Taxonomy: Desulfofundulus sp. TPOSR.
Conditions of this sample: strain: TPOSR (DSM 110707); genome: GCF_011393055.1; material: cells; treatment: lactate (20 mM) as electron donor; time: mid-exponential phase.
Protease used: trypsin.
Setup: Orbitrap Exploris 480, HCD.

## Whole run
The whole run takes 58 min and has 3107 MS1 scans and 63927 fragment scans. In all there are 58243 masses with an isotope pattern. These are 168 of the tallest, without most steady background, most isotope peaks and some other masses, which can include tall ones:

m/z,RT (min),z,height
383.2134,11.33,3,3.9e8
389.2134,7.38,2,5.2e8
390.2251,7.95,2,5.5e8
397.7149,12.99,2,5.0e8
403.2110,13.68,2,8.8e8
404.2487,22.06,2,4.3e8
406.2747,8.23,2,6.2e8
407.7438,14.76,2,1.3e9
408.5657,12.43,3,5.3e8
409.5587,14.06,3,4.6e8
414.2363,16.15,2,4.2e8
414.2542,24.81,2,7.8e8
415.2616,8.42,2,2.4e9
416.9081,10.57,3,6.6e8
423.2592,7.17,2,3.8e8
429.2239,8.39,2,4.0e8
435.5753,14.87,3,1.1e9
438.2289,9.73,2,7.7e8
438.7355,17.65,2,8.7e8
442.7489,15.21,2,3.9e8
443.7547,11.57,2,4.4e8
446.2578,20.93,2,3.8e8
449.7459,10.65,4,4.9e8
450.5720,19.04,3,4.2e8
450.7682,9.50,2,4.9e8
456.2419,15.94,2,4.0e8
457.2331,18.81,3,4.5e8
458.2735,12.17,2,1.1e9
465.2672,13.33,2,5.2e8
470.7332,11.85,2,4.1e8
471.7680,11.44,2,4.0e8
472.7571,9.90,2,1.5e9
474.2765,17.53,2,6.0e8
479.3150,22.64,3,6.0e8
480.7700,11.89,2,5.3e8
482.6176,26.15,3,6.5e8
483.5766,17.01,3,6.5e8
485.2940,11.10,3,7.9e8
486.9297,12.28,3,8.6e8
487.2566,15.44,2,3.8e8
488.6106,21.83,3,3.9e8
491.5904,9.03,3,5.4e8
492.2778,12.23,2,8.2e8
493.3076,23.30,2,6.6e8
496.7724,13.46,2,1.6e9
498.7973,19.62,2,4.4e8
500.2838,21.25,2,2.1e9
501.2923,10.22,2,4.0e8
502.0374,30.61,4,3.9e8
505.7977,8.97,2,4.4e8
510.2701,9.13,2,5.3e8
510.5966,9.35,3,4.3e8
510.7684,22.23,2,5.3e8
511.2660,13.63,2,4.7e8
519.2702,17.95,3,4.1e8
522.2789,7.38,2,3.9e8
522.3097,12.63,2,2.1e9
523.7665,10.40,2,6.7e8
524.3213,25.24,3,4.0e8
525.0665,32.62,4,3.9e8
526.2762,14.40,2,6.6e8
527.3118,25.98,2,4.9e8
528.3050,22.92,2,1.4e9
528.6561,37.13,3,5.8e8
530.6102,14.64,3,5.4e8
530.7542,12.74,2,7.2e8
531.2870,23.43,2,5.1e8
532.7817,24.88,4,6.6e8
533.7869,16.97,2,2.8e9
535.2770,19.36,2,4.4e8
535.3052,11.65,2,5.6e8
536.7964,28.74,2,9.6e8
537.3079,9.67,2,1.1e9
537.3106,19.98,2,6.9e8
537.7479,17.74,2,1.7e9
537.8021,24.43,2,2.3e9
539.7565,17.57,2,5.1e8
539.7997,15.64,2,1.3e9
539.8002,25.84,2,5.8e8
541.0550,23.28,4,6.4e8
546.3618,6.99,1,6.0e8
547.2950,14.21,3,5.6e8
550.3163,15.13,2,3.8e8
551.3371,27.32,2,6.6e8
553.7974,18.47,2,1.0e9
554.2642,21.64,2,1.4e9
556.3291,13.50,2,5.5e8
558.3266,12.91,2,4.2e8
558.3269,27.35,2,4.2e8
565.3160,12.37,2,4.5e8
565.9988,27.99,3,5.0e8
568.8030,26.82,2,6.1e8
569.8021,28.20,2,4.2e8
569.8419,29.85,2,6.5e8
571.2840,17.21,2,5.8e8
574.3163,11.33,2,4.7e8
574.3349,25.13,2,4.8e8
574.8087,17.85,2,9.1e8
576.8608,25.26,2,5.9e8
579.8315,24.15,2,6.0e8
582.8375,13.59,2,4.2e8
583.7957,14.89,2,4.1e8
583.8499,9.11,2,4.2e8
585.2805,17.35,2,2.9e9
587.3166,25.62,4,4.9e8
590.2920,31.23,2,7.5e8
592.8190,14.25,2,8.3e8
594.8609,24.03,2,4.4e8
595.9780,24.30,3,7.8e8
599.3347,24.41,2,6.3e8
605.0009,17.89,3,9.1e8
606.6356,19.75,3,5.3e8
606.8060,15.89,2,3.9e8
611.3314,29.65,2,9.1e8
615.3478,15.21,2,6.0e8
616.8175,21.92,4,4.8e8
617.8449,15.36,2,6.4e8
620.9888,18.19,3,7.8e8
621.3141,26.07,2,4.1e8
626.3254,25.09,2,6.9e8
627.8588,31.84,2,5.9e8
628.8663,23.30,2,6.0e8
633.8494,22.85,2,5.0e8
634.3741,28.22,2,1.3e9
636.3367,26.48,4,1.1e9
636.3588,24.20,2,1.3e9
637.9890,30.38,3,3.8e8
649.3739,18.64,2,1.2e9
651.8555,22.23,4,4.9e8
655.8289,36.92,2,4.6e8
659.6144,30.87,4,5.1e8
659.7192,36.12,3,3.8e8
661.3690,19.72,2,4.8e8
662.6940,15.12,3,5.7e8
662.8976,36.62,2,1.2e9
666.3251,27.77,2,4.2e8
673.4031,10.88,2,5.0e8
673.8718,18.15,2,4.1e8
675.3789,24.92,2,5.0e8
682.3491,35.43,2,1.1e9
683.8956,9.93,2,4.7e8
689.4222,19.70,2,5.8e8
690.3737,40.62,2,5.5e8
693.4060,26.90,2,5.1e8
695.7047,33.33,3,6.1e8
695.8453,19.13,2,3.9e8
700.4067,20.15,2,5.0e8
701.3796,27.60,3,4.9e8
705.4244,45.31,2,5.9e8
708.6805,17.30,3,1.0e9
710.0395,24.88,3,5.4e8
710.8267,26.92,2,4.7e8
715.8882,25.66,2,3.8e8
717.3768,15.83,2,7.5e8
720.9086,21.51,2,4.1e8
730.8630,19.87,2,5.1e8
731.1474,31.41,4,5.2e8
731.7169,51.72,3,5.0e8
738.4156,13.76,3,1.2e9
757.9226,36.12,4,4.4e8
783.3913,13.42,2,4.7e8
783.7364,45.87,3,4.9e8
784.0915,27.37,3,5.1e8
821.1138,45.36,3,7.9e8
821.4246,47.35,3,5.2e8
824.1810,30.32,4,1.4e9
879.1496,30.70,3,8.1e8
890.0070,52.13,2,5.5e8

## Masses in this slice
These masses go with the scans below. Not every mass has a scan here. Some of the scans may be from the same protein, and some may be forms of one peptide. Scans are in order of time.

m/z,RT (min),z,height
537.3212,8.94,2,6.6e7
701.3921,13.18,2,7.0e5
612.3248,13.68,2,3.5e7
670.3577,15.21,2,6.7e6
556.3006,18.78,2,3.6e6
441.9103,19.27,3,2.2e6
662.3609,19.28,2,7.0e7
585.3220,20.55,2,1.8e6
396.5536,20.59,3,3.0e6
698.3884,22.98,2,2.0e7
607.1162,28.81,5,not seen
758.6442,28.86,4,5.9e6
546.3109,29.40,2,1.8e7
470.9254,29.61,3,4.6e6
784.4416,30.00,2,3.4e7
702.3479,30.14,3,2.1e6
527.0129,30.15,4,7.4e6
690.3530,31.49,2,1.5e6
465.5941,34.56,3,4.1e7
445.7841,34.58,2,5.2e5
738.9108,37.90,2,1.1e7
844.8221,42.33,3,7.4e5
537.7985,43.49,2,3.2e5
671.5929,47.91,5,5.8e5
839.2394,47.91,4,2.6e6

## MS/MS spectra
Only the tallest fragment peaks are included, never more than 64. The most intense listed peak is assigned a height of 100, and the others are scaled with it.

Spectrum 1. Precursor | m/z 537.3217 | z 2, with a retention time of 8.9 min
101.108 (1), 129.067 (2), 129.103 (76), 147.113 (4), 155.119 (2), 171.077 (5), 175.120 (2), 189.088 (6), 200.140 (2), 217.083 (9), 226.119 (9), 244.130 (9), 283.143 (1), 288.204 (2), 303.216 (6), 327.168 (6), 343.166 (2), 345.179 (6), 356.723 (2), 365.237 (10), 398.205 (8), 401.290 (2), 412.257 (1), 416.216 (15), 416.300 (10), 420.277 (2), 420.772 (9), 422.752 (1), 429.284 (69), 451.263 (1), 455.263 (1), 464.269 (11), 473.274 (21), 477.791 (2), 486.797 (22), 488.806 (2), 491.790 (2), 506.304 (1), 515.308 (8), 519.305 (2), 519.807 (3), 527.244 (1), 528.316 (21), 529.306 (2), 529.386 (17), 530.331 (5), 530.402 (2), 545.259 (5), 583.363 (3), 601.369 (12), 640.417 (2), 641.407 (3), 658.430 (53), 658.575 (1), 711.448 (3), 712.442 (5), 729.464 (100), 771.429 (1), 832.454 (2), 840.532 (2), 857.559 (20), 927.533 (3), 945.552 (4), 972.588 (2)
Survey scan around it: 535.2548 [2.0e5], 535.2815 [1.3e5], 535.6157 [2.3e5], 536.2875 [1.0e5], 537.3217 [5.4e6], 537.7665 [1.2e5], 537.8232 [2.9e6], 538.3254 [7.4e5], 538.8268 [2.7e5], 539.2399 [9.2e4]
Peak assignments: y(6) (729.464) | y(1)-H2O (129.103) | y(7) 2+ (429.284) | y(5) (658.430) | y(8) 2+ (486.797) | precursor-H2O 2+ (528.316) | y(7) (857.559) | y(4) (529.386) | b(4) (416.216) | b(8) 2+ (464.269) | y(6) 2+ (365.237) | y(3) (416.300) | internal DK (244.130) | b(2) (217.083) | y(7)-NH3 2+ (420.772) | b(4)-H2O (398.205) | a(2) (189.088) | b(3) (345.179) | b(3)-H2O (327.168) | y(2) (303.216) | b(5) (545.259) | y(6)-NH3 (712.442) | y(1) (147.113) | b(8) (927.533) | y(6)-H2O (711.448) | y(5)-NH3 (641.407) | y(6)-NH3 2+ (356.723) | y(5)-H2O (640.417) | y(8)-H2O 2+ (477.791) | y(8) (972.588) | y(7)-H2O 2+ (420.277) | y(7)-NH3 (840.532) | internal KA (200.140) | b(7) (771.429) | K immonium (101.108) | b(8)-H2O 2+ (455.263) | b(5)-H2O (527.244)
Interpretation: TDKAEILRK
Probability correct: 0.99
Source protein: S-adenosylmethionine synthase (metK, A0A1M6I210, Desulfofundulus thermosubterraneus)

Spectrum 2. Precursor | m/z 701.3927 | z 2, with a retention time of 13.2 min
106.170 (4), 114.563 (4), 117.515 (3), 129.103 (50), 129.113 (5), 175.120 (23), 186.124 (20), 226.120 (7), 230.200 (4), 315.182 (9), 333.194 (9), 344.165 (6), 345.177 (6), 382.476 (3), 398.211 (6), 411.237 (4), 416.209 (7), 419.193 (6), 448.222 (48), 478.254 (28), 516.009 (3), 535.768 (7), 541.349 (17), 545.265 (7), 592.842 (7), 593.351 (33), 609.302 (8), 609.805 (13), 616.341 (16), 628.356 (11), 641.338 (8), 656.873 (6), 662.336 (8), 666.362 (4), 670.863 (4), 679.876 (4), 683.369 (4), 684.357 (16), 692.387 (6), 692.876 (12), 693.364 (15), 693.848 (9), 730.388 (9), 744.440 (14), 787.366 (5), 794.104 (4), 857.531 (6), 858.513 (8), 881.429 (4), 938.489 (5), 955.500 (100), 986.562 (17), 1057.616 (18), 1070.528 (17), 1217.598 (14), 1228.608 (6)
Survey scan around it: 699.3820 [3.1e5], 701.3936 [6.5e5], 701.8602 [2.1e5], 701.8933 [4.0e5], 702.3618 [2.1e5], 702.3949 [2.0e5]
Against scan 1, the neutral mass is about 328.14 Da heavier. The peaks in common include that scan's b(3), b(4) and b(5). Shifted by that mass, divided by the ion's charge: scan 1's y(3) to 744.440 (y(7) here), y(4) to 857.531 (y(8) here), y(5) to 986.562 (y(9) here), y(6) to 1057.616 (y(10) here), y(7) 2+ to 593.351 (y(11) 2+ here).
Peak assignments: y(11) 2+ (593.351) | y(10) (1057.616) | y(9) (986.562) | y(7) (744.440) | precursor-NH3 2+ (692.876) | b(11) 2+ (628.356) | b(5) (545.265) | b(4) (416.209) | b(10) 2+ (592.842) | b(3) (345.177) | precursor-H2O 2+ (692.387) | b(4)-H2O (398.211) | y(8) (857.531) | b(12) 2+ (656.873) | R immonium (129.113)
Interpretation: TDKAEILRKEAGA
Probability correct: 0.99
Source protein: S-adenosylmethionine synthase (metK, A0A1M6I210, Desulfofundulus thermosubterraneus)

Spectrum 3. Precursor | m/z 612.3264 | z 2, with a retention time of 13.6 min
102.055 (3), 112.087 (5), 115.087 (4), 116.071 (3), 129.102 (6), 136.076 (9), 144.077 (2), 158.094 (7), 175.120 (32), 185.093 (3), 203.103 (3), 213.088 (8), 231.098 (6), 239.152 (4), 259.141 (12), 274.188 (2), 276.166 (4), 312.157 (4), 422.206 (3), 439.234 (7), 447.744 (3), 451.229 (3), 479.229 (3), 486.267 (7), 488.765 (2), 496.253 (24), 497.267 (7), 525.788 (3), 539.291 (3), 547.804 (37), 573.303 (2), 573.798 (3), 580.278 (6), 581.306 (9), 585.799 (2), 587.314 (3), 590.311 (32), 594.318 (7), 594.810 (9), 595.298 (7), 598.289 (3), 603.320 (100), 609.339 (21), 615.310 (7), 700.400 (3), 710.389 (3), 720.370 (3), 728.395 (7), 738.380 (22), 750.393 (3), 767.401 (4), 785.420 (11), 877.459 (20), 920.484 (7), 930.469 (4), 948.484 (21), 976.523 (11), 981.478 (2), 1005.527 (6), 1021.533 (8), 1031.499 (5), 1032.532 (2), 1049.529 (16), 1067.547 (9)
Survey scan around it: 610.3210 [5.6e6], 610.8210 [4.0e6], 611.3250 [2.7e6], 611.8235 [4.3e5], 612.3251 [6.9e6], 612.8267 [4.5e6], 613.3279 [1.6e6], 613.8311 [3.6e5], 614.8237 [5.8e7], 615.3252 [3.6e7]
Peak assignments: precursor-H2O 2+ (603.320) | y(9) 2+ (547.804) | y(1) (175.120) | y(4) (496.253) | y(6) (738.380) | b(8) (948.484) | y(5) (609.339) | y(7)-NH3 (877.459) | b(9) (1049.529) | y(2)-NH3 (259.141) | y(8)-NH3 (976.523) | b(7) (785.420) | Y immonium (136.076) | a(9) (1021.533) | b(2)-H2O (213.088) | b(5) (615.310) | a(8) (920.484) | y(1)-NH3 (158.094) | b(6) (728.395) | y(3) (439.234) | b(4) (486.267) | b(2) (231.098) | R-NH3 immonium (112.087) | b(8)-H2O (930.469) | b(7)-H2O (767.401) | y(2) (276.166) | b(3)-H2O (312.157) | a(5) (587.314) | b(5)-NH3 (598.289) | y(4)-NH3 (479.229) | a(2) (203.103) | a(6) (700.400) | a(1) (102.055) | y(7) 2+ (447.744) | y(6)-H2O (720.370) | b(6)-H2O (710.389) | y(3)-NH3 (422.206) | y(9)-NH3 2+ (539.291) | y(8)-NH3 2+ (488.765)
Interpretation: ETVREIGYTR
Probability correct: 0.99
Source protein: S-adenosylmethionine synthase (metK, A0A1M6I210, Desulfofundulus thermosubterraneus)

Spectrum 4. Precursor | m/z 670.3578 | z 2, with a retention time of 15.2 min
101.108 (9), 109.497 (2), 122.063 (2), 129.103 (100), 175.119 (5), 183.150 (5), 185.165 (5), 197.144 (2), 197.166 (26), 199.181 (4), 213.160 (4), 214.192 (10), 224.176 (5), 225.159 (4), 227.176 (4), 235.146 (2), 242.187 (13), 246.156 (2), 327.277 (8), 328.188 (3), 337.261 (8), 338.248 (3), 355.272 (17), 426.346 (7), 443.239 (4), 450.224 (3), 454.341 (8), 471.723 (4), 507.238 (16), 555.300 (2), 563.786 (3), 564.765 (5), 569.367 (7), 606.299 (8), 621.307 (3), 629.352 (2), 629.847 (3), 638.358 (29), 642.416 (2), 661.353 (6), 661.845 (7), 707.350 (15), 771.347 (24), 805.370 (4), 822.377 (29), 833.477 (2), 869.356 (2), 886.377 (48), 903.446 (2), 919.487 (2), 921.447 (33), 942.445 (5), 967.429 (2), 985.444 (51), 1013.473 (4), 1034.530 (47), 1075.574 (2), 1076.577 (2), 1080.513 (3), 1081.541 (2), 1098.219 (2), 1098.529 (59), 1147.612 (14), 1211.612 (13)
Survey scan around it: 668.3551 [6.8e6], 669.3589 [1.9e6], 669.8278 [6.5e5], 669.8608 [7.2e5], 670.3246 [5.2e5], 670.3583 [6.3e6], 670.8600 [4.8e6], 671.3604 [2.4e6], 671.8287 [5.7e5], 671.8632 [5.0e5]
Peak assignments: y(10) (1098.529) | y(9) (985.444) | y(8) (886.377) | y(10)-CH4SO (1034.530) | y(9)-CH4SO (921.447) | y(8)-CH4SO (822.377) | precursor-CH4SO 2+ (638.358) | y(7) (771.347) | b(3) (355.272) | y(5) (507.238) | y(7)-CH4SO (707.350) | y(11)-CH4SO (1147.612) | b(2) (242.187) | y(11) (1211.612) | a(2) (214.192) | a(1) (101.108) | b(4) (454.341) | a(3) (327.277) | b(3)-H2O (337.261) | y(6)-CH4SO (606.299) | precursor-NH3 2+ (661.845) | a(4) (426.346) | b(5) (569.367) | precursor-H2O 2+ (661.353) | internal IV-CO (185.165) | y(1) (175.119) | b(2)-H2O (224.176) | b(2)-NH3 (225.159) | internal II (227.176) | internal II-CO (199.181) | y(5)-CH4SO (443.239) | internal IV (213.160) | y(10)-H2O (1080.513) | b(3)-NH3 (338.248) | internal IVD (328.188) | y(2) (246.156) | y(9)-H2O (967.429) | y(8)-NH3 (869.356) | b(7) (833.477)
Interpretation: KIIVDTYGGM(+15.99)AR
Probability correct: 0.99
Source protein: S-adenosylmethionine synthase (metK, A0A1M6I210, Desulfofundulus thermosubterraneus)

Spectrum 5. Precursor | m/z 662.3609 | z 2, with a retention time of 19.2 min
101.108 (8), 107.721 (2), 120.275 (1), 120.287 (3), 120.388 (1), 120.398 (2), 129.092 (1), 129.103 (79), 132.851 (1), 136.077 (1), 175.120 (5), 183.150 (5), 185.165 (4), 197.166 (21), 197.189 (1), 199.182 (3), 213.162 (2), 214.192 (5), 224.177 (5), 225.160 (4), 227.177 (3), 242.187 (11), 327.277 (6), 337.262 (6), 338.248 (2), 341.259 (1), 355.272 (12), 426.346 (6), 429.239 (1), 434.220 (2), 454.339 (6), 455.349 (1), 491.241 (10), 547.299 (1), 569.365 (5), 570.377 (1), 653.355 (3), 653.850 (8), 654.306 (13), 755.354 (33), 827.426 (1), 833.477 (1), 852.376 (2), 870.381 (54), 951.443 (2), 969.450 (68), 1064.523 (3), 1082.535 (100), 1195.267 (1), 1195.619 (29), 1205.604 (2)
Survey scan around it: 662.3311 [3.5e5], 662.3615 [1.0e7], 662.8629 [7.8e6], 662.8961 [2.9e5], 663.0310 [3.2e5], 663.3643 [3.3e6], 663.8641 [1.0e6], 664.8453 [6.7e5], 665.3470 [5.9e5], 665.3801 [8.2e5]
Against scan 4, the neutral mass is about 15.99 Da lighter. The peaks in common include that scan's b(2), b(3), b(4), b(5), b(7) and y(1). Moved by the same mass: scan 4's y(5) to 491.241, y(7) to 755.354, y(8) to 870.381, y(9) to 969.450, y(10) to 1082.535.
Peak assignments: y(10) (1082.535) | y(9) (969.450) | y(8) (870.381) | y(7) (755.354) | y(11) (1195.619) | y(6) (654.306) | b(3) (355.272) | b(2) (242.187) | y(5) (491.241) | precursor-NH3 2+ (653.850) | a(1) (101.108) | a(3) (327.277) | b(3)-H2O (337.262) | a(4) (426.346) | b(4) (454.339) | b(2)-H2O (224.177) | b(5) (569.365) | y(1) (175.120) | a(2) (214.192) | internal IV-CO (185.165) | b(2)-NH3 (225.160) | precursor-H2O 2+ (653.355) | y(10)-H2O (1064.523) | internal II (227.177) | internal II-CO (199.182) | y(4) (434.220) | internal IV (213.162) | b(3)-NH3 (338.248) | y(8)-H2O (852.376) | y(9)-H2O (951.443) | Y immonium (136.077) | internal IVDT (429.239) | b(7) (833.477)
Interpretation: KIIVDTYGGMAR
Probability correct: 0.99
Source protein: S-adenosylmethionine synthase (metK, A0A1M6I210, Desulfofundulus thermosubterraneus)

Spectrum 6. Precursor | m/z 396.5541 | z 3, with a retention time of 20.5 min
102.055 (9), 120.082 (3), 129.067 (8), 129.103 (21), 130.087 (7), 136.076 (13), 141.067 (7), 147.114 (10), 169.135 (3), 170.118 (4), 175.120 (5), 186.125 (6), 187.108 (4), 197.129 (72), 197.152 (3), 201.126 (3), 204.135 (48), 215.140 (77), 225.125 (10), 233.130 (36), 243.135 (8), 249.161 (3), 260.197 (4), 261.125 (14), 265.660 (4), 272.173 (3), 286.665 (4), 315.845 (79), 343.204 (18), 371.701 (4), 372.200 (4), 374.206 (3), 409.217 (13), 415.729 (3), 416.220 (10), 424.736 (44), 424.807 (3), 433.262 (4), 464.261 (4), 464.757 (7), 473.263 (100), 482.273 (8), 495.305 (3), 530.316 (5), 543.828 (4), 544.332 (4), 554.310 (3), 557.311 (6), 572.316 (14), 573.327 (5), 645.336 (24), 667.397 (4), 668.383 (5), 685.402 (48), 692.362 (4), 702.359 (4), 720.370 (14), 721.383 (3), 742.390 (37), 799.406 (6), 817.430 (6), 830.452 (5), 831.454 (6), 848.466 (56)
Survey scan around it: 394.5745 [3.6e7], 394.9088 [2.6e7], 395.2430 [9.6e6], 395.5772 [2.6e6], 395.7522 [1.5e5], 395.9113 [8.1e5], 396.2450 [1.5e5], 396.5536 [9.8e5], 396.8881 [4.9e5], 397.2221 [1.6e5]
Peak assignments: y(8) 2+ (473.263) | y(8) 3+ (315.845) | a(2) (215.140) | y(7) (848.466) | y(6) (685.402) | y(2) (204.135) | y(7) 2+ (424.736) | internal PYLRPD (742.390) | internal PY-CO (233.130) | y(1)-H2O (129.103) | y(6) 2+ (343.204) | y(5) (572.316) | internal PY (261.125) | Y immonium (136.076) | y(1) (147.114) | y(4) (416.220) | b(2)-H2O (225.125) | a(1) (102.055) | internal LRPD (482.273) | b(2) (243.135) | y(1)-NH3 (130.087) | y(2)-H2O (186.125) | y(7)-H2O (830.452) | y(5) 2+ (286.665) | y(8)-H2O 2+ (464.261) | y(2)-NH3 (187.108) | y(6)-H2O (667.397) | y(5)-H2O (554.310) | y(7)-H2O 2+ (415.729)
Interpretation: EIPYLRPDGK
Probability correct: 0.50
Could also be: ELPYLRPDGK (0.50)
Source protein: S-adenosylmethionine synthase (metK, A0A1M6I210, Desulfofundulus thermosubterraneus)

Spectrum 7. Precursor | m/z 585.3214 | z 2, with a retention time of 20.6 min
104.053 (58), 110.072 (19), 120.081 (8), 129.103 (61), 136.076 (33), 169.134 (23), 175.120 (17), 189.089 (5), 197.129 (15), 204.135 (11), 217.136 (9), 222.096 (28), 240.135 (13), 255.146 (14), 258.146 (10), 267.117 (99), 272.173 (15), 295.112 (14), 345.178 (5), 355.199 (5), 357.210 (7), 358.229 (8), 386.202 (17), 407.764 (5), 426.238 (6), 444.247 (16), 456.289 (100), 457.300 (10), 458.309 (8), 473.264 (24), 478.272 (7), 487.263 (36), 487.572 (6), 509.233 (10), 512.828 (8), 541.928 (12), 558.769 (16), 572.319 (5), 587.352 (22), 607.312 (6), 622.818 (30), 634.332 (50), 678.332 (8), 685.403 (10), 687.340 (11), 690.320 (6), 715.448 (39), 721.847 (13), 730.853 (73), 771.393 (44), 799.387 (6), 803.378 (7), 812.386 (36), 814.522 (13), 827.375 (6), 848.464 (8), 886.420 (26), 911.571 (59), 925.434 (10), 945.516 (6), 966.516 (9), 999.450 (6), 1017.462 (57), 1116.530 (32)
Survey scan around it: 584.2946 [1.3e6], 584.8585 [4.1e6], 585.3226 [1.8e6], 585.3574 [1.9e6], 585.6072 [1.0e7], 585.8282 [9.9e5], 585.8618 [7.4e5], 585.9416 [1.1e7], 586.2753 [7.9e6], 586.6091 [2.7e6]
Peak assignments: y(1)-H2O (129.103) | Y immonium (136.076) | y(8) 2+ (473.264) | a(2) (197.129) | y(2) (204.135) | y(6) (685.403) | b(8) (966.516) | y(7) (848.464) | y(8) (945.516) | b(7) 2+ (426.238) | y(5) (572.319)
Interpretation: (-18.01)-ELPYLRPDGK
Probability correct: 0.35
Source protein: S-adenosylmethionine synthase (metK, A0A1M6I210, Desulfofundulus thermosubterraneus), if the peptide is right

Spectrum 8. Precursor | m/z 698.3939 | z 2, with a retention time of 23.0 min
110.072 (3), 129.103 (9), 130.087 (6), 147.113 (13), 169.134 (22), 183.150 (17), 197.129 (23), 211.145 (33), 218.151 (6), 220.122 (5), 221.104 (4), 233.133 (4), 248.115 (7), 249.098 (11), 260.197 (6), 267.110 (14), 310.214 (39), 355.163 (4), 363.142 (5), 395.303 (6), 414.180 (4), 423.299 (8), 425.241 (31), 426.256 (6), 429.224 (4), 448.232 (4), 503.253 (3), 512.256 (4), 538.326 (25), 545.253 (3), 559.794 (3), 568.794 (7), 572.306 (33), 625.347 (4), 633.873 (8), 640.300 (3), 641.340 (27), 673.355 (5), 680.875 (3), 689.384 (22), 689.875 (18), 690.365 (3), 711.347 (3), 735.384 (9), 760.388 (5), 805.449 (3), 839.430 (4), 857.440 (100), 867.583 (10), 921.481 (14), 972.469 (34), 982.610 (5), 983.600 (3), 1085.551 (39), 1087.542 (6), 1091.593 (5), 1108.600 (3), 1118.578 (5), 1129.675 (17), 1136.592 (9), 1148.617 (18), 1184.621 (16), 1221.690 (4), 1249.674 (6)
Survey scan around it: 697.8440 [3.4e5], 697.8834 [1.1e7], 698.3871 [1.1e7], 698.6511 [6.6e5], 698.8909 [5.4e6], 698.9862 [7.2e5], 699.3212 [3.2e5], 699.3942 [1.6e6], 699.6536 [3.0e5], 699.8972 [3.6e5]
Peak assignments: precursor-H2O 2+ (689.384) | precursor-NH3 2+ (689.875) | y(10) (1129.675) | b(2) (267.110) | y(1) (147.113) | b(2)-H2O (249.098) | y(8) (867.583) | y(1)-H2O (129.103) | b(10) (1136.592) | y(11) 2+ (633.873) | b(10) 2+ (568.794) | b(11) (1249.674) | y(2) (260.197) | y(1)-NH3 (130.087) | y(9) (982.610) | b(10)-H2O (1118.578) | b(7) 2+ (448.232) | b(9) 2+ (512.256) | b(3) (414.180) | b(11) 2+ (625.347) | a(10) (1108.600) | b(9)-H2O 2+ (503.253) | b(10)-H2O 2+ (559.794) | H immonium (110.072)
Interpretation: EHFDLRPAGIIK
Probability correct: 0.95
Source protein: S-adenosylmethionine synthase (metK, A0A1M6I210, Desulfofundulus thermosubterraneus)
Probable second peptide in the scan: LPVLDPSTPQEAK/2 at m/z 697.88, with b(2) (211.145) | y(2) (218.151) | b(3) (310.214) | b(4) (423.299) | b(5) (538.326) | y(5) (572.306) | y(6) (673.355) | y(7) (760.388) | y(8) (857.440) | y(9) (972.469) | y(10) (1085.551) | y(11) (1184.621)

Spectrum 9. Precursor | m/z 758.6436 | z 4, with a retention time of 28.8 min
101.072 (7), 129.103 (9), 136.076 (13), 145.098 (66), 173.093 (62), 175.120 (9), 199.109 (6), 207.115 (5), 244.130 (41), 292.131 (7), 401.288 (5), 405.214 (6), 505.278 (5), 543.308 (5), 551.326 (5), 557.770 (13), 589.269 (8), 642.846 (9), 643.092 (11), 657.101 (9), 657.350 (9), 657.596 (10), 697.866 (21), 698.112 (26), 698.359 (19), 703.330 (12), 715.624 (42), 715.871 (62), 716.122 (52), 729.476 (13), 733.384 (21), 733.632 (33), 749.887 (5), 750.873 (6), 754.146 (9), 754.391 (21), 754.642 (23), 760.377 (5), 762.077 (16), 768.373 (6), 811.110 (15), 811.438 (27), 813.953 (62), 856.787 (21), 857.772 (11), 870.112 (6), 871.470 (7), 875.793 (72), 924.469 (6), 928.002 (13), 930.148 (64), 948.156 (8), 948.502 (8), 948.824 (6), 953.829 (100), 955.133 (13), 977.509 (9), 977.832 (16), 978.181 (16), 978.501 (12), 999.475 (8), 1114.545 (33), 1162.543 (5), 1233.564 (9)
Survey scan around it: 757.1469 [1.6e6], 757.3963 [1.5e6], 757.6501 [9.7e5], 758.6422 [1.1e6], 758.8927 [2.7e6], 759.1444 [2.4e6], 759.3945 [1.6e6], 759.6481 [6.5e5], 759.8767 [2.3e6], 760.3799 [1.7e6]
Peak assignments: y(24) 3+ (953.829) | y(22) 3+ (875.793) | a(2) (145.098) | y(23) 3+ (930.148) | b(2) (173.093) | y(24) 4+ isotope (715.871) | y(13) 2+ (813.953) | y(24) 4+ 2nd isotope (716.122) | y(24) 4+ (715.624) | b(3) (244.130) | y(25) 4+ isotope (733.632) | y(23) 4+ isotope (698.112) | precursor-NH3 4+ isotope (754.642) | y(21) 3+ (856.787) | y(25) 4+ (733.384) | y(23) 4+ (697.866) | precursor-NH3 4+ (754.391) | y(23) 4+ 2nd isotope (698.359) | y(19) 3+ (762.077) | Y immonium (136.076) | y(15) 2+ (928.002) | b(13) 2+ (703.330) | y(1) (175.120) | y(25) 3+ (977.509) | precursor-H2O 4+ (754.146) | y(16) 3+ (657.350) | b(11) 2+ (589.269) | internal AYG (292.131) | y(14) 2+ (871.470) | b(14)-H2O 2+ (750.873) | b(20) 3+ (768.373) | y(9) 2+ (551.326) | y(12) 3+ (505.278) | y(3) (401.288)
Interpretation: TAAYGHFGRTDIDLPWERTDKAEILR
Probability correct: 0.99
Source protein: S-adenosylmethionine synthase (metK, A0A1M6I210, Desulfofundulus thermosubterraneus)

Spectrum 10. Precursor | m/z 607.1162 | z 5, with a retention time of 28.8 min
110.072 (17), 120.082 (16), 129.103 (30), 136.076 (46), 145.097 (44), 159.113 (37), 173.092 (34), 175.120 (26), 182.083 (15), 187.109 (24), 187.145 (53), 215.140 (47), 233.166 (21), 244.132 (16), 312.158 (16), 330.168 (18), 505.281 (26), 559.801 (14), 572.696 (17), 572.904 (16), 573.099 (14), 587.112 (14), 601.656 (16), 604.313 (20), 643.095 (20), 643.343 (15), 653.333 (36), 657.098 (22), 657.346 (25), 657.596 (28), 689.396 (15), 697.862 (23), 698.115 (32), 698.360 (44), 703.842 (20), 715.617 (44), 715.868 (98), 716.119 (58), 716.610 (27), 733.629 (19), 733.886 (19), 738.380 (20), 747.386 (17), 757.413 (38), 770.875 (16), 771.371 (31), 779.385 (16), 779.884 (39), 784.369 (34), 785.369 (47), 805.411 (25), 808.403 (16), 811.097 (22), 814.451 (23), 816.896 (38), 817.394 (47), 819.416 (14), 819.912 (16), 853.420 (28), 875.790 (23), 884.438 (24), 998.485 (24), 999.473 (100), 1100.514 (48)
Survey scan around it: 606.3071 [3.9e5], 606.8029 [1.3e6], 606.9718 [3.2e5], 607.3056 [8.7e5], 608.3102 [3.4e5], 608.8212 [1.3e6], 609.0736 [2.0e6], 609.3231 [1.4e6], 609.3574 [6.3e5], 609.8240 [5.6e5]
The same neutral mass as scan 9, in a different charge state and at about the same time. Shared peaks include that scan's b(2), b(3), y(1), y(12) 3+, y(16) 3+ and y(22) 3+.
Peak assignments: Y immonium (136.076) | a(2) (145.097) | y(12) 2+ (757.413) | b(2) (173.092) | y(12) 3+ (505.281) | y(1) (175.120) | y(16) 3+ (657.346) | y(22) 3+ (875.790) | y(20) 3+ (811.097) | y(24) 5+ (572.696) | H immonium (110.072) | b(3) (244.132) | F immonium (120.082) | b(15) 2+ (808.403)
Interpretation: TAAYGHFGRTDIDLPWERTDKAEILR
Probability correct: 0.90
Source protein: S-adenosylmethionine synthase (metK, A0A1M6I210, Desulfofundulus thermosubterraneus)

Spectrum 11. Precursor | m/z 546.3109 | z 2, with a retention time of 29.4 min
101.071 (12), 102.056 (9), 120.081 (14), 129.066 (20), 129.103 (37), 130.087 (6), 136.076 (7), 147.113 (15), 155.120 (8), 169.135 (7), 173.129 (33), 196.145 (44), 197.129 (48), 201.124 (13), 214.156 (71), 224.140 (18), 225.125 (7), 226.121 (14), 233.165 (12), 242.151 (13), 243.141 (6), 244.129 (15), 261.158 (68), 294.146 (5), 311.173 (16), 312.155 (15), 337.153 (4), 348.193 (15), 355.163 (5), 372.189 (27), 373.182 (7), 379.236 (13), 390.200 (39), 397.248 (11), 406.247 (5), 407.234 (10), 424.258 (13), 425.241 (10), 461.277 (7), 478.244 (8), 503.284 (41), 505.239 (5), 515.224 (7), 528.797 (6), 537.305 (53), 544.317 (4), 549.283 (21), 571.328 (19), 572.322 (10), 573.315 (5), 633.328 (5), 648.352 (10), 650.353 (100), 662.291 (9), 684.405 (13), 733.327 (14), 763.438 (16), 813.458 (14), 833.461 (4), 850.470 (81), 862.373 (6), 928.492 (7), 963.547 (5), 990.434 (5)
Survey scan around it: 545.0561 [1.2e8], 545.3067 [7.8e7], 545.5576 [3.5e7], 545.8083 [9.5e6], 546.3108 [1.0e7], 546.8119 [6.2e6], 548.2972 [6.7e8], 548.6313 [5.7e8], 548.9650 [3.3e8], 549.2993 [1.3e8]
Peak assignments: y(5) (650.353) | y(7) (850.470) | a(2) (214.156) | y(2) (261.158) | precursor-H2O 2+ (537.305) | y(4) (503.284) | y(3) (390.200) | y(1)-H2O (129.103) | internal IS-CO (173.129) | y(3)-H2O (372.189) | b(5)-H2O (571.328) | b(2)-H2O (224.140) | b(3)-H2O (311.173) | y(6) (763.438) | y(1) (147.113) | internal SIF (348.193) | b(3)-NH3 (312.155) | y(2)-NH3 (244.129) | b(7)-H2O (813.458) | F immonium (120.081) | b(2) (242.151) | b(4)-H2O (424.258) | b(6)-H2O (684.405) | internal IS (201.124) | a(1) (101.071) | b(4)-NH3 (425.241) | E immonium (102.056) | b(2)-NH3 (225.125) | internal ISIF (461.277) | y(1)-NH3 (130.087) | y(4)-H2O 2+ (243.141) | y(8) (963.547) | y(5)-NH3 (633.328)
Interpretation: QISIFLENK
Probability correct: 0.99
Source protein: Uncharacterized conserved protein, contains tandem ACT domains (SAMN02745219_02954, A0A1M6KRE1, Desulfofundulus thermosubterraneus)

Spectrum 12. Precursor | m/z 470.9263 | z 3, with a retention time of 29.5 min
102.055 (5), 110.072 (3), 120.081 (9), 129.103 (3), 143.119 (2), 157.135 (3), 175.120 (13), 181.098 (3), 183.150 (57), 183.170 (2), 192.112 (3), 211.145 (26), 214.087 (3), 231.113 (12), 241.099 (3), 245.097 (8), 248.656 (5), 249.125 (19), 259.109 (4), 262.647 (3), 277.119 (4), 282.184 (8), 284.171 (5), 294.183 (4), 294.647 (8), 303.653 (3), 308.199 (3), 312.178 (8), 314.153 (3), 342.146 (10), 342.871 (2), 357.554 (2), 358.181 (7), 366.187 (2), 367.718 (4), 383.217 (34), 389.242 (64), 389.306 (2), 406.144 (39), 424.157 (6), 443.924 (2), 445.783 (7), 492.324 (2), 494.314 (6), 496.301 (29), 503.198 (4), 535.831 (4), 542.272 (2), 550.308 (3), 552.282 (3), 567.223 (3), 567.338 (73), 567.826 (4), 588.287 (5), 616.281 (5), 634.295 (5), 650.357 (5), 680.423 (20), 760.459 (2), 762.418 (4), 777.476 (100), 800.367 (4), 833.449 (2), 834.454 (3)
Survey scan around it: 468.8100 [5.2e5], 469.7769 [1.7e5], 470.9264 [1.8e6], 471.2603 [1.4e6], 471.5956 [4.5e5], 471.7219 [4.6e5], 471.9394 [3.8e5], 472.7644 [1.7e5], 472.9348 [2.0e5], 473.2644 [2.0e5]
Peak assignments: y(7) (777.476) | y(5) (567.338) | y(7) 2+ (389.242) | internal PL-CO (183.150) | b(3)-H2O (406.144) | y(3) (383.217) | y(4) (496.301) | internal PL (211.145) | y(6) (680.423) | a(2) (249.125) | y(1) (175.120) | F immonium (120.081) | y(2) (312.178) | internal PIA (282.184) | internal M(+15.99)P (245.097) | y(8) 2+ (445.783) | internal M(+15.99)PL (358.181) | y(9) 2+ (494.314) | b(3) (424.157) | b(5) (634.295) | a(1) (102.055) | y(5) 2+ (284.171) | b(5)-H2O (616.281) | y(4) 2+ (248.656) | y(10)-CH4SO 2+ (535.831) | b(2)-H2O (259.109) | y(10) 2+ (567.826) | b(4)-H2O (503.198) | b(2) (277.119) | y(3) 2+ (192.112) | H immonium (110.072) | y(5)-NH3 (550.308) | internal PLP (308.199) | y(7)-NH3 (760.459) | internal PLPIA (492.324) | y(3)-NH3 (366.187)
Interpretation: EFM(+15.99)PLPIALAHR
Probability correct: 0.99
Source protein: S-adenosylmethionine synthase (metK, A0A1M6I210, Desulfofundulus thermosubterraneus)

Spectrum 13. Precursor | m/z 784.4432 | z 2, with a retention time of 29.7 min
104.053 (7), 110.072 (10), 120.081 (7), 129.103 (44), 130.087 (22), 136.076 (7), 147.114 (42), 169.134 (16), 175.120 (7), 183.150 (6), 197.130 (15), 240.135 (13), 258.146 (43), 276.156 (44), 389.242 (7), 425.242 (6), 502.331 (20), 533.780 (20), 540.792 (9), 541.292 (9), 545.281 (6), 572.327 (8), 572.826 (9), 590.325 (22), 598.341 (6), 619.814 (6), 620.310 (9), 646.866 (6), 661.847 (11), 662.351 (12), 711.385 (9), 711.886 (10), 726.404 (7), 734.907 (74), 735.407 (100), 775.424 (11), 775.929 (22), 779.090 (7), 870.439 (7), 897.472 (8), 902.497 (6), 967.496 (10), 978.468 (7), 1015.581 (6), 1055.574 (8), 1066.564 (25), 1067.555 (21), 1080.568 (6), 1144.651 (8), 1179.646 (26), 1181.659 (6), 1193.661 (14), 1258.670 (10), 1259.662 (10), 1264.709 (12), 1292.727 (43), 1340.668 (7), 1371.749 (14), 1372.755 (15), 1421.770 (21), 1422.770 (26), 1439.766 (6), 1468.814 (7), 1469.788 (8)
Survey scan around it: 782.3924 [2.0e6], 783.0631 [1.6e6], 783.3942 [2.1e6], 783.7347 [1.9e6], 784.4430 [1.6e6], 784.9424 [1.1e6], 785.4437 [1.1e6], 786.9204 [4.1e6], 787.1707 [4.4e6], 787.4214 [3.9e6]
Peak assignments: y(12) 2+ isotope (735.407) | y(12) 2+ (734.907) | y(2) (276.156) | y(1)-H2O (129.103) | b(11) (1292.727) | y(2)-H2O (258.146) | y(1) (147.114) | b(10) (1179.646) | b(12) isotope (1422.770) | b(9) (1066.564) | precursor-NH3 2+ (775.929) | b(10) 2+ (590.325) | y(1)-NH3 (130.087) | b(12) (1421.770) | b(9) 2+ (533.780) | y(4) (502.331) | a(2) (169.134) | y(11) isotope (1372.755) | b(2) (197.130) | y(11) (1371.749) | b(12) 2+ isotope (711.886) | y(10) (1258.670) | b(12) 2+ (711.385) | y(9) 2+ isotope (572.826) | y(9) 2+ (572.327) | y(12)-NH3 2+ (726.404) | y(12) (1468.814) | y(3) (389.242) | y(8) (1015.581) | b(4) (425.242) | b(11) 2+ (646.866) | y(7) (902.497)
Interpretation: VPLDQIREDLIEK
Probability correct: 0.99
Source protein: S-adenosylmethionine synthase (metK, A0A1M6I210, Desulfofundulus thermosubterraneus)

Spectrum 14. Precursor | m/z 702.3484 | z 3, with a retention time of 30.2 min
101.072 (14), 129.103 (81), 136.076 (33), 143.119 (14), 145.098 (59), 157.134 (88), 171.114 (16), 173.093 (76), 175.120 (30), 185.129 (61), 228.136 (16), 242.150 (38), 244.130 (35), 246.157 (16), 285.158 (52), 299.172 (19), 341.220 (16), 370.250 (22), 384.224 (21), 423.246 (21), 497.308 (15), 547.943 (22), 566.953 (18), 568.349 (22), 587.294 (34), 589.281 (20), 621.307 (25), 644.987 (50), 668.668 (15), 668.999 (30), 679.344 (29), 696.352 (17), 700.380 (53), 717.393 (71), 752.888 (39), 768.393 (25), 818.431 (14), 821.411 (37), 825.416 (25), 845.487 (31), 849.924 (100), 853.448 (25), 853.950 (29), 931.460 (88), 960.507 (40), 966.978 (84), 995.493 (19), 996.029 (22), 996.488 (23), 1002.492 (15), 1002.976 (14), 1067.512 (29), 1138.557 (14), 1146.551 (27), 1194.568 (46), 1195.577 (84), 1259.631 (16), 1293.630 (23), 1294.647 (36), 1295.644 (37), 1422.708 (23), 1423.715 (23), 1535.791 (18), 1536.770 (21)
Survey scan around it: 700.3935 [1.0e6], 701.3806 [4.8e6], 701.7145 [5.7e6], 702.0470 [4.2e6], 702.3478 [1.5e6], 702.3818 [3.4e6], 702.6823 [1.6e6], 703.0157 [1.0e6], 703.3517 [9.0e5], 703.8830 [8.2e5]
Relative to scan 10, the neutral mass is about 926.52 Da lighter. The peaks in common include that scan's b(2), b(3) and y(1).
Peak assignments: y(14) 2+ (849.924) | y(15) 2+ (931.460) | y(16) 2+ (966.978) | b(2) (173.093) | a(2) (145.098) | y(5) (700.380) | y(16) 3+ (644.987) | y(12) 2+ (752.888) | y(13) 2+ (821.411) | b(3) (244.130) | y(4) (587.294) | Y immonium (136.076) | y(1) (175.120) | y(17) 3+ isotope (668.999) | y(11) 2+ (679.344) | y(15) 3+ (621.307) | b(11) 2+ (589.281) | precursor-H2O 3+ (696.352) | y(17) 2+ (1002.492) | y(17) 3+ (668.668)
Interpretation: TAAYGHFGRTDIDLPWER
Probability correct: 0.99
Source protein: S-adenosylmethionine synthase (metK, A0A1M6I210, Desulfofundulus thermosubterraneus)
Probable second peptide in the scan: LAGGVAVIQVGAATETEMKEK/3 at m/z 701.38, with b(2) (185.129) | b(3) (242.150) | b(4) (299.172) | b(7) (568.349) | y(11) (1194.568)

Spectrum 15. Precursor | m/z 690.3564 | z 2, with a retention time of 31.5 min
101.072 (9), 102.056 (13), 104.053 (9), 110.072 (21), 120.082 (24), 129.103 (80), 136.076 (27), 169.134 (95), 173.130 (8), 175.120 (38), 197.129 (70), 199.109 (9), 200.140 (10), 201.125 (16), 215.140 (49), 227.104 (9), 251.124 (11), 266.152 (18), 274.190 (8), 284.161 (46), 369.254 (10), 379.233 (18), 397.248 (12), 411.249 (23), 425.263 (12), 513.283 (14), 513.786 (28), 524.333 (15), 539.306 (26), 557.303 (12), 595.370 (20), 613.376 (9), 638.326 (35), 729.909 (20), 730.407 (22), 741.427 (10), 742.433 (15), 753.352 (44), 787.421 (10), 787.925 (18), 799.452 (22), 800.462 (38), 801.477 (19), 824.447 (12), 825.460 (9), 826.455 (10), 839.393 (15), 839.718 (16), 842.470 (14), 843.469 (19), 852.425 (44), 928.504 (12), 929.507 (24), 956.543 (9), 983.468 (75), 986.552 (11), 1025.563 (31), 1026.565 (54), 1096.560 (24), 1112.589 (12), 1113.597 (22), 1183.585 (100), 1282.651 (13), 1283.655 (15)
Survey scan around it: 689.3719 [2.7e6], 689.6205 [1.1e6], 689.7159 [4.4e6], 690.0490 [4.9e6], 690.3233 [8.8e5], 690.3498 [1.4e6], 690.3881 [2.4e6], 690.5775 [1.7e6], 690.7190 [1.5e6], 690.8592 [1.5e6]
Peak assignments: y(11) (1183.585) | a(2) (169.134) | y(9) (983.468) | b(2) (197.129) | b(3) (284.161) | y(7) (753.352) | y(8) (852.425) | y(1) (175.120) | y(6) (638.326) | y(10) (1096.560) | F immonium (120.082) | b(4)-H2O (379.233) | b(3)-H2O (266.152) | internal SI (201.125) | y(12) isotope (1283.655) | y(12) (1282.651) | b(4) (397.248) | a(4) (369.254) | M immonium (104.053) | internal SI-CO (173.130)
Interpretation: PVSIMVDTFGTGR
Probability correct: 0.99
Source protein: S-adenosylmethionine synthase (metK, A0A1M6I210, Desulfofundulus thermosubterraneus)

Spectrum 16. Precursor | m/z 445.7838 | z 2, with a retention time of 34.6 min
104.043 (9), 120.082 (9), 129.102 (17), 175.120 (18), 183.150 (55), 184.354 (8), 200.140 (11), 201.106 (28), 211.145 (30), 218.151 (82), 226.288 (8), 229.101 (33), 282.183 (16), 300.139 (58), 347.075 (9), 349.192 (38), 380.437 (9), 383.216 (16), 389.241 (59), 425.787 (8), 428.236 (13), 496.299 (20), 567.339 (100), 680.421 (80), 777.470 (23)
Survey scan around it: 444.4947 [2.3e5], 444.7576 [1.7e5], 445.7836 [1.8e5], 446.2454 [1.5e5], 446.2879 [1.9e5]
Relative to scan 12, the neutral mass is about 520.20 Da lighter. Recurring here: scan 12's y(1), y(3), y(4), y(5), y(6), y(7) and y(7) 2+.
Peak assignments: y(5) (567.339) | y(6) (680.421) | y(7) 2+ (389.241) | a(2) (183.150) | b(2) (211.145) | y(7) (777.470) | y(4) (496.299) | y(1) (175.120) | y(3) (383.216) | internal PIA (282.183)
Interpretation: LPIALAHR
Probability correct: 0.99
Source protein: S-adenosylmethionine synthase (metK, A0A1M6I210, Desulfofundulus thermosubterraneus)

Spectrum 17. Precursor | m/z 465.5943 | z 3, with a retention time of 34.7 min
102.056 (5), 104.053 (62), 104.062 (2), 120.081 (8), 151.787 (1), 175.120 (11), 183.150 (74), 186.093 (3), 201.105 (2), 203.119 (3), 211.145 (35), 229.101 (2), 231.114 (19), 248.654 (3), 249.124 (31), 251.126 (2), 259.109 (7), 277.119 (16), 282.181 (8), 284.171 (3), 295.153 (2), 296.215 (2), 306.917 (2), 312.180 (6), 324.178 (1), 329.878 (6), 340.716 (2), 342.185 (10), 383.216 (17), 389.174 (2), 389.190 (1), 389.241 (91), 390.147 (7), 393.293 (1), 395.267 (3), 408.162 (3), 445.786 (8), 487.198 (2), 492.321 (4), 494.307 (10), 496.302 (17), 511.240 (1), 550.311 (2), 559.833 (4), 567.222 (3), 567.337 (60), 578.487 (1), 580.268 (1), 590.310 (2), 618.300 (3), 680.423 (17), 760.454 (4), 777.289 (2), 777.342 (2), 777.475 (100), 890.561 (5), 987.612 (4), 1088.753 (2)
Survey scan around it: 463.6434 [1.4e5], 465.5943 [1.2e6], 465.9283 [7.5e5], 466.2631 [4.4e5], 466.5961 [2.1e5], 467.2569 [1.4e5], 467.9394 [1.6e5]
Relative to scan 12, this peptide measures about 16.00 Da lighter. Recurring here: scan 12's y(4) 2+, y(5), y(5) 2+, y(6), y(7), y(7) 2+, y(8) 2+ and y(9) 2+. Shifted by that mass, divided by the ion's charge: that scan's b(3) to 408.162, b(5) to 618.300, y(10) 2+ to 559.833.
Peak assignments: y(7) (777.475) | y(7) 2+ (389.241) | internal PL-CO (183.150) | M immonium (104.053) | y(5) (567.337) | internal PL (211.145) | a(2) (249.124) | y(3) (383.216) | y(4) (496.302) | y(6) (680.423) | b(2) (277.119) | y(1) (175.120) | y(9) 2+ (494.307) | internal MPL (342.185) | F immonium (120.081) | y(8) 2+ (445.786) | internal PIA (282.181) | b(2)-H2O (259.109) | b(3)-H2O (390.147) | y(2) (312.180) | y(9) 3+ (329.878) | y(8) (890.561) | a(1) (102.056) | y(7)-NH3 (760.454) | y(9) (987.612) | y(10) 2+ (559.833) | internal PLPIA (492.321) | b(5) (618.300) | internal LPIA (395.267) | y(5) 2+ (284.171) | b(3) (408.162) | y(4) 2+ (248.654) | y(6) 2+ (340.716) | internal MP (229.101) | b(4)-H2O (487.198) | y(2)-NH3 (295.153) | y(5)-NH3 (550.311) | internal MP-CO (201.105)
Interpretation: EFMPLPIALAHR
Probability correct: 0.99
Source protein: S-adenosylmethionine synthase (metK, A0A1M6I210, Desulfofundulus thermosubterraneus)

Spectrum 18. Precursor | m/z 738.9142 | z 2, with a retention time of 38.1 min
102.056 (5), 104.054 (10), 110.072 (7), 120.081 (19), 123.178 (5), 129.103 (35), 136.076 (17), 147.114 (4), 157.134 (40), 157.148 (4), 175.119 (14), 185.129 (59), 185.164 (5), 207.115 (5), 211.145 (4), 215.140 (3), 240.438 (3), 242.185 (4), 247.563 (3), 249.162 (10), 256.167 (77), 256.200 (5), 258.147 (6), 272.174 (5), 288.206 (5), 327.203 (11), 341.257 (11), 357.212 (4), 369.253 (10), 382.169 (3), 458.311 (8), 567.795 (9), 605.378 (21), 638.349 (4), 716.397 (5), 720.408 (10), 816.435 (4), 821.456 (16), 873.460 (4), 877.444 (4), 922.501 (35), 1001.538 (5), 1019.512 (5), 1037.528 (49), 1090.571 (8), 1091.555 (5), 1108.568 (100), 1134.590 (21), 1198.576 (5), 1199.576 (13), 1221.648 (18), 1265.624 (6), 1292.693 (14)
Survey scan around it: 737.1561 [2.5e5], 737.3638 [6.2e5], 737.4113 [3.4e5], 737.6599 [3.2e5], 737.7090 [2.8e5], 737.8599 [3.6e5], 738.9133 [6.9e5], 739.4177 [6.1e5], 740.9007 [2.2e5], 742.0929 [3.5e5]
Peak assignments: y(10) (1108.568) | b(3) (256.167) | b(2) (185.129) | y(9) (1037.528) | a(2) (157.134) | y(8) (922.501) | y(5) (605.378) | F immonium (120.081) | y(11) (1221.648) | y(7) (821.456) | y(1) (175.119) | y(12) (1292.693) | a(4) (341.257) | b(4) (369.253) | y(6) (720.408) | y(10)-H2O (1090.571) | y(4) (458.311) | y(2) (288.206) | b(10) (1019.512) | y(10)-NH3 (1091.555) | b(7)-H2O (638.349)
Interpretation: ALAIADTTDFGILR
Probability correct: 0.90
Source protein: Uncharacterized conserved protein, contains tandem ACT domains (SAMN02745219_02954, A0A1M6KRE1, Desulfofundulus thermosubterraneus)

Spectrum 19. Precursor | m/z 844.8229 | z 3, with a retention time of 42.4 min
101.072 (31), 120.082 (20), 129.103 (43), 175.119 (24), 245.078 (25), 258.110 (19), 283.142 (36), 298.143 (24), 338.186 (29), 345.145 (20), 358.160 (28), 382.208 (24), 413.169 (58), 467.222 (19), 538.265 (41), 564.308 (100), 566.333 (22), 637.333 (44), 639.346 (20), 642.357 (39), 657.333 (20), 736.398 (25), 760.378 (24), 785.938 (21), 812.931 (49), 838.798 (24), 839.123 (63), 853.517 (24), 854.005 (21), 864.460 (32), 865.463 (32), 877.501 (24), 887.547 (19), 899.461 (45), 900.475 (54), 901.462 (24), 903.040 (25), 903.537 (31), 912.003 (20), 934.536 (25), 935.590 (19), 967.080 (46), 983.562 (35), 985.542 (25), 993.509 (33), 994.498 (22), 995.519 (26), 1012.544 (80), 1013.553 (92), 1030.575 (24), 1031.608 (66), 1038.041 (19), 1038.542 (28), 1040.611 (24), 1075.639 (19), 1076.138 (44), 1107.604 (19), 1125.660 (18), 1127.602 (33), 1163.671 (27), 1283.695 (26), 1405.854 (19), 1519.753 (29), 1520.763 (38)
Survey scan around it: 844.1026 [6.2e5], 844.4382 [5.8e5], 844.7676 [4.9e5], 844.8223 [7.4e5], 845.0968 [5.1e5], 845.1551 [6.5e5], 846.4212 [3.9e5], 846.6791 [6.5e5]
Peak assignments: y(10) 2+ (564.308) | y(9)-H2O isotope (1013.553) | y(9)-H2O (1012.544) | y(18) 2+ (1031.608) | y(17) 2+ (967.080) | y(10) (1127.602) | y(16) 2+ isotope (903.537) | b(3) (358.160) | b(2) (245.078) | y(16) 2+ (903.040) | y(1) (175.119) | y(15) 2+ (853.517) | b(12) (1405.854)
Interpretation: EDLIEKVVRPIIPPELLNSTTR
Probability correct: 0.90
Source protein: S-adenosylmethionine synthase (metK, A0A1M6I210, Desulfofundulus thermosubterraneus)

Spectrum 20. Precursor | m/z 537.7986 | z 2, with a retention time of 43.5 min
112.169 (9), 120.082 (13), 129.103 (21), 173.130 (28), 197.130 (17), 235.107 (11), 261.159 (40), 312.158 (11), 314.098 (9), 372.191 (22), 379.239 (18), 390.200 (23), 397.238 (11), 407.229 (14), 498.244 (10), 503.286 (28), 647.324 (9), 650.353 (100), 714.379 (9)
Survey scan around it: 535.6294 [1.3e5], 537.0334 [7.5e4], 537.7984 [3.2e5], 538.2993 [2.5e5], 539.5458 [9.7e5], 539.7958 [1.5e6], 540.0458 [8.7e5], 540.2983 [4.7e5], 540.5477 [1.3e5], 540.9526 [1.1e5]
Relative to scan 11, the neutral mass is about 17.02 Da lighter. Recurring here: that scan's y(2), y(3), y(4) and y(5).
Peak assignments: y(5) (650.353) | y(2) (261.159) | y(4) (503.286) | y(3) (390.200) | y(3)-H2O (372.191) | y(1)-H2O (129.103) | a(2) (197.130) | b(4)-H2O (407.229) | F immonium (120.082) | b(3) (312.158)
Interpretation: (-17.03)-QISIFLENK
Probability correct: 0.99
Source protein: Uncharacterized conserved protein, contains tandem ACT domains (SAMN02745219_02954, A0A1M6KRE1, Desulfofundulus thermosubterraneus)

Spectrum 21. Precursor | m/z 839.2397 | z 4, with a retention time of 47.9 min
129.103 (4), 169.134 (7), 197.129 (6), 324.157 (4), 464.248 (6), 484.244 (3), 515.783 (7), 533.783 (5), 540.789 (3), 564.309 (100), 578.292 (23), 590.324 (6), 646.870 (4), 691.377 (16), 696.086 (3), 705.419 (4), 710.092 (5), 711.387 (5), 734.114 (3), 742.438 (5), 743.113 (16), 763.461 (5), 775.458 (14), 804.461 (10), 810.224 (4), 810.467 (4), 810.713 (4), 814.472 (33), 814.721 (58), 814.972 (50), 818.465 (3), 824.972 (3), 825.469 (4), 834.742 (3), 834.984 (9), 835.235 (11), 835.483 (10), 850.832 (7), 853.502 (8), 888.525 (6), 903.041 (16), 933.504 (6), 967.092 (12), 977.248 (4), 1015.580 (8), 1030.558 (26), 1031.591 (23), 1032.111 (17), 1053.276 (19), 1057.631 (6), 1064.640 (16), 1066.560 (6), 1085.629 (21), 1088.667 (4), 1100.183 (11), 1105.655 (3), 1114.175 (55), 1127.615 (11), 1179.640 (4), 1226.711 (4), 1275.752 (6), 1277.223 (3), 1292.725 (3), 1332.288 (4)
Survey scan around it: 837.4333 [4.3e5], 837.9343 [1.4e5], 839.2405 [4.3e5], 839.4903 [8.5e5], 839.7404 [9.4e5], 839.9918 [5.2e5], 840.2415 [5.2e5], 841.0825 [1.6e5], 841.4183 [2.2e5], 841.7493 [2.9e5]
Relative to scan 19, this peptide measures about 821.48 Da heavier. Recurring here: scan 19's y(10), y(10) 2+, y(15) 2+, y(16) 2+ and y(17) 2+. Moved by the same mass: scan 19's b(2) to 1066.560 (b(9) here), b(3) to 1179.640 (b(10) here).
Peak assignments: y(10) 2+ (564.309) | y(28) 4+ isotope (814.721) | b(19) 2+ (1114.175) | y(28) 4+ 2nd isotope (814.972) | y(28) 4+ (814.472) | y(9) (1030.558) | y(5) (578.292) | y(28) 3+ (1085.629) | y(27) 3+ (1053.276) | y(16) 2+ (903.041) | b(19) 3+ (743.113) | y(6) (691.377) | b(20) 3+ (775.458) | y(17) 2+ (967.092) | precursor-NH3 4+ isotope (835.235) | y(10) (1127.615) | precursor-NH3 4+ 2nd isotope (835.483) | y(7) (804.461) | precursor-NH3 4+ (834.984) | y(26) 3+ (1015.580) | y(15) 2+ (853.502) | y(9) 2+ (515.783) | a(2) (169.134) | b(22) 3+ (850.832) | b(22) 2+ (1275.752) | y(4) (464.248) | b(2) (197.129) | b(18) 2+ (1057.631) | b(23) 3+ (888.525) | b(9) (1066.560) | y(8) (933.504) | b(10) 2+ (590.324) | y(20) 3+ (763.461) | b(9) 2+ (533.783) | b(12) 2+ (711.387) | b(10) (1179.640) | b(18) 3+ (705.419) | b(14) 2+ isotope (825.469) | b(23) 2+ (1332.288) | b(11) 2+ (646.870) | y(25) 3+ (977.248) | internal PPE (324.157) | precursor-H2O 4+ (834.742) | b(14) 2+ (824.972) | b(11) (1292.725) | b(19)-NH3 2+ (1105.655)
Interpretation: VPLDQIREDLIEKVVRPIIPPELLNSTTR
Probability correct: 0.99
Source protein: S-adenosylmethionine synthase (metK, A0A1M6I210, Desulfofundulus thermosubterraneus)

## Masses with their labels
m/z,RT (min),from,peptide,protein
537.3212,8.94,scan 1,TDKAEILRK,metK
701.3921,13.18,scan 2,TDKAEILRKEAGA,metK
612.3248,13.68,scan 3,ETVREIGYTR,metK
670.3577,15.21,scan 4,KIIVDTYGGM(+15.99)AR,metK
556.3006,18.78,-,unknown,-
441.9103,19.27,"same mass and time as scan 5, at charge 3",KIIVDTYGGMAR,metK
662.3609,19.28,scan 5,KIIVDTYGGMAR,metK
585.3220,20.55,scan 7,(-18.01)-ELPYLRPDGK (only a guess),"metK, if the peptide is right"
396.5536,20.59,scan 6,EIPYLRPDGK (I or L uncertain),metK
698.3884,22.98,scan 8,EHFDLRPAGIIK,metK
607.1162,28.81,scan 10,TAAYGHFGRTDIDLPWERTDKAEILR,metK
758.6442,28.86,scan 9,TAAYGHFGRTDIDLPWERTDKAEILR,metK
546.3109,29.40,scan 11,QISIFLENK,"Uncharacterized conserved protein, contains tandem ACT domains (A0A1M6KRE1)"
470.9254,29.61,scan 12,EFM(+15.99)PLPIALAHR,metK
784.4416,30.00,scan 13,VPLDQIREDLIEK,metK
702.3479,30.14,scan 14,TAAYGHFGRTDIDLPWER,metK
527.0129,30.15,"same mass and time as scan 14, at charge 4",TAAYGHFGRTDIDLPWER,metK
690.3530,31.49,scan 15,PVSIMVDTFGTGR,metK
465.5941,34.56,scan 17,EFMPLPIALAHR,metK
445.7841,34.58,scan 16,LPIALAHR,metK
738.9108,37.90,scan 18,ALAIADTTDFGILR,"Uncharacterized conserved protein, contains tandem ACT domains (A0A1M6KRE1)"
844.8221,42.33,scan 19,EDLIEKVVRPIIPPELLNSTTR,metK
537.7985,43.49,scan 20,(-17.03)-QISIFLENK,"Uncharacterized conserved protein, contains tandem ACT domains (A0A1M6KRE1)"
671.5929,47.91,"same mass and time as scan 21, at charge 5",VPLDQIREDLIEKVVRPIIPPELLNSTTR,metK
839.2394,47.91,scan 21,VPLDQIREDLIEKVVRPIIPPELLNSTTR,metK

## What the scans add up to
- Scans 1, 2, 3, 4, 5, 6, 8, 9, 10, 12, 13, 14, 15, 16, 17, 19 and 21: 14 peptides of S-adenosylmethionine synthase (metK, A0A1M6I210, Desulfofundulus thermosubterraneus). These scans cover residues 71-80, 144-155, 168-177, 205-233, 257-268, 319-331, 343-354 and 366-396 of its 396 residues. Scan 7 may belong here too.
- Scans 11, 18 and 20: 2 peptides of Uncharacterized conserved protein, contains tandem ACT domains (SAMN02745219_02954, A0A1M6KRE1, Desulfofundulus thermosubterraneus). These scans cover residues 5-13 and 33-46 of its 143 residues.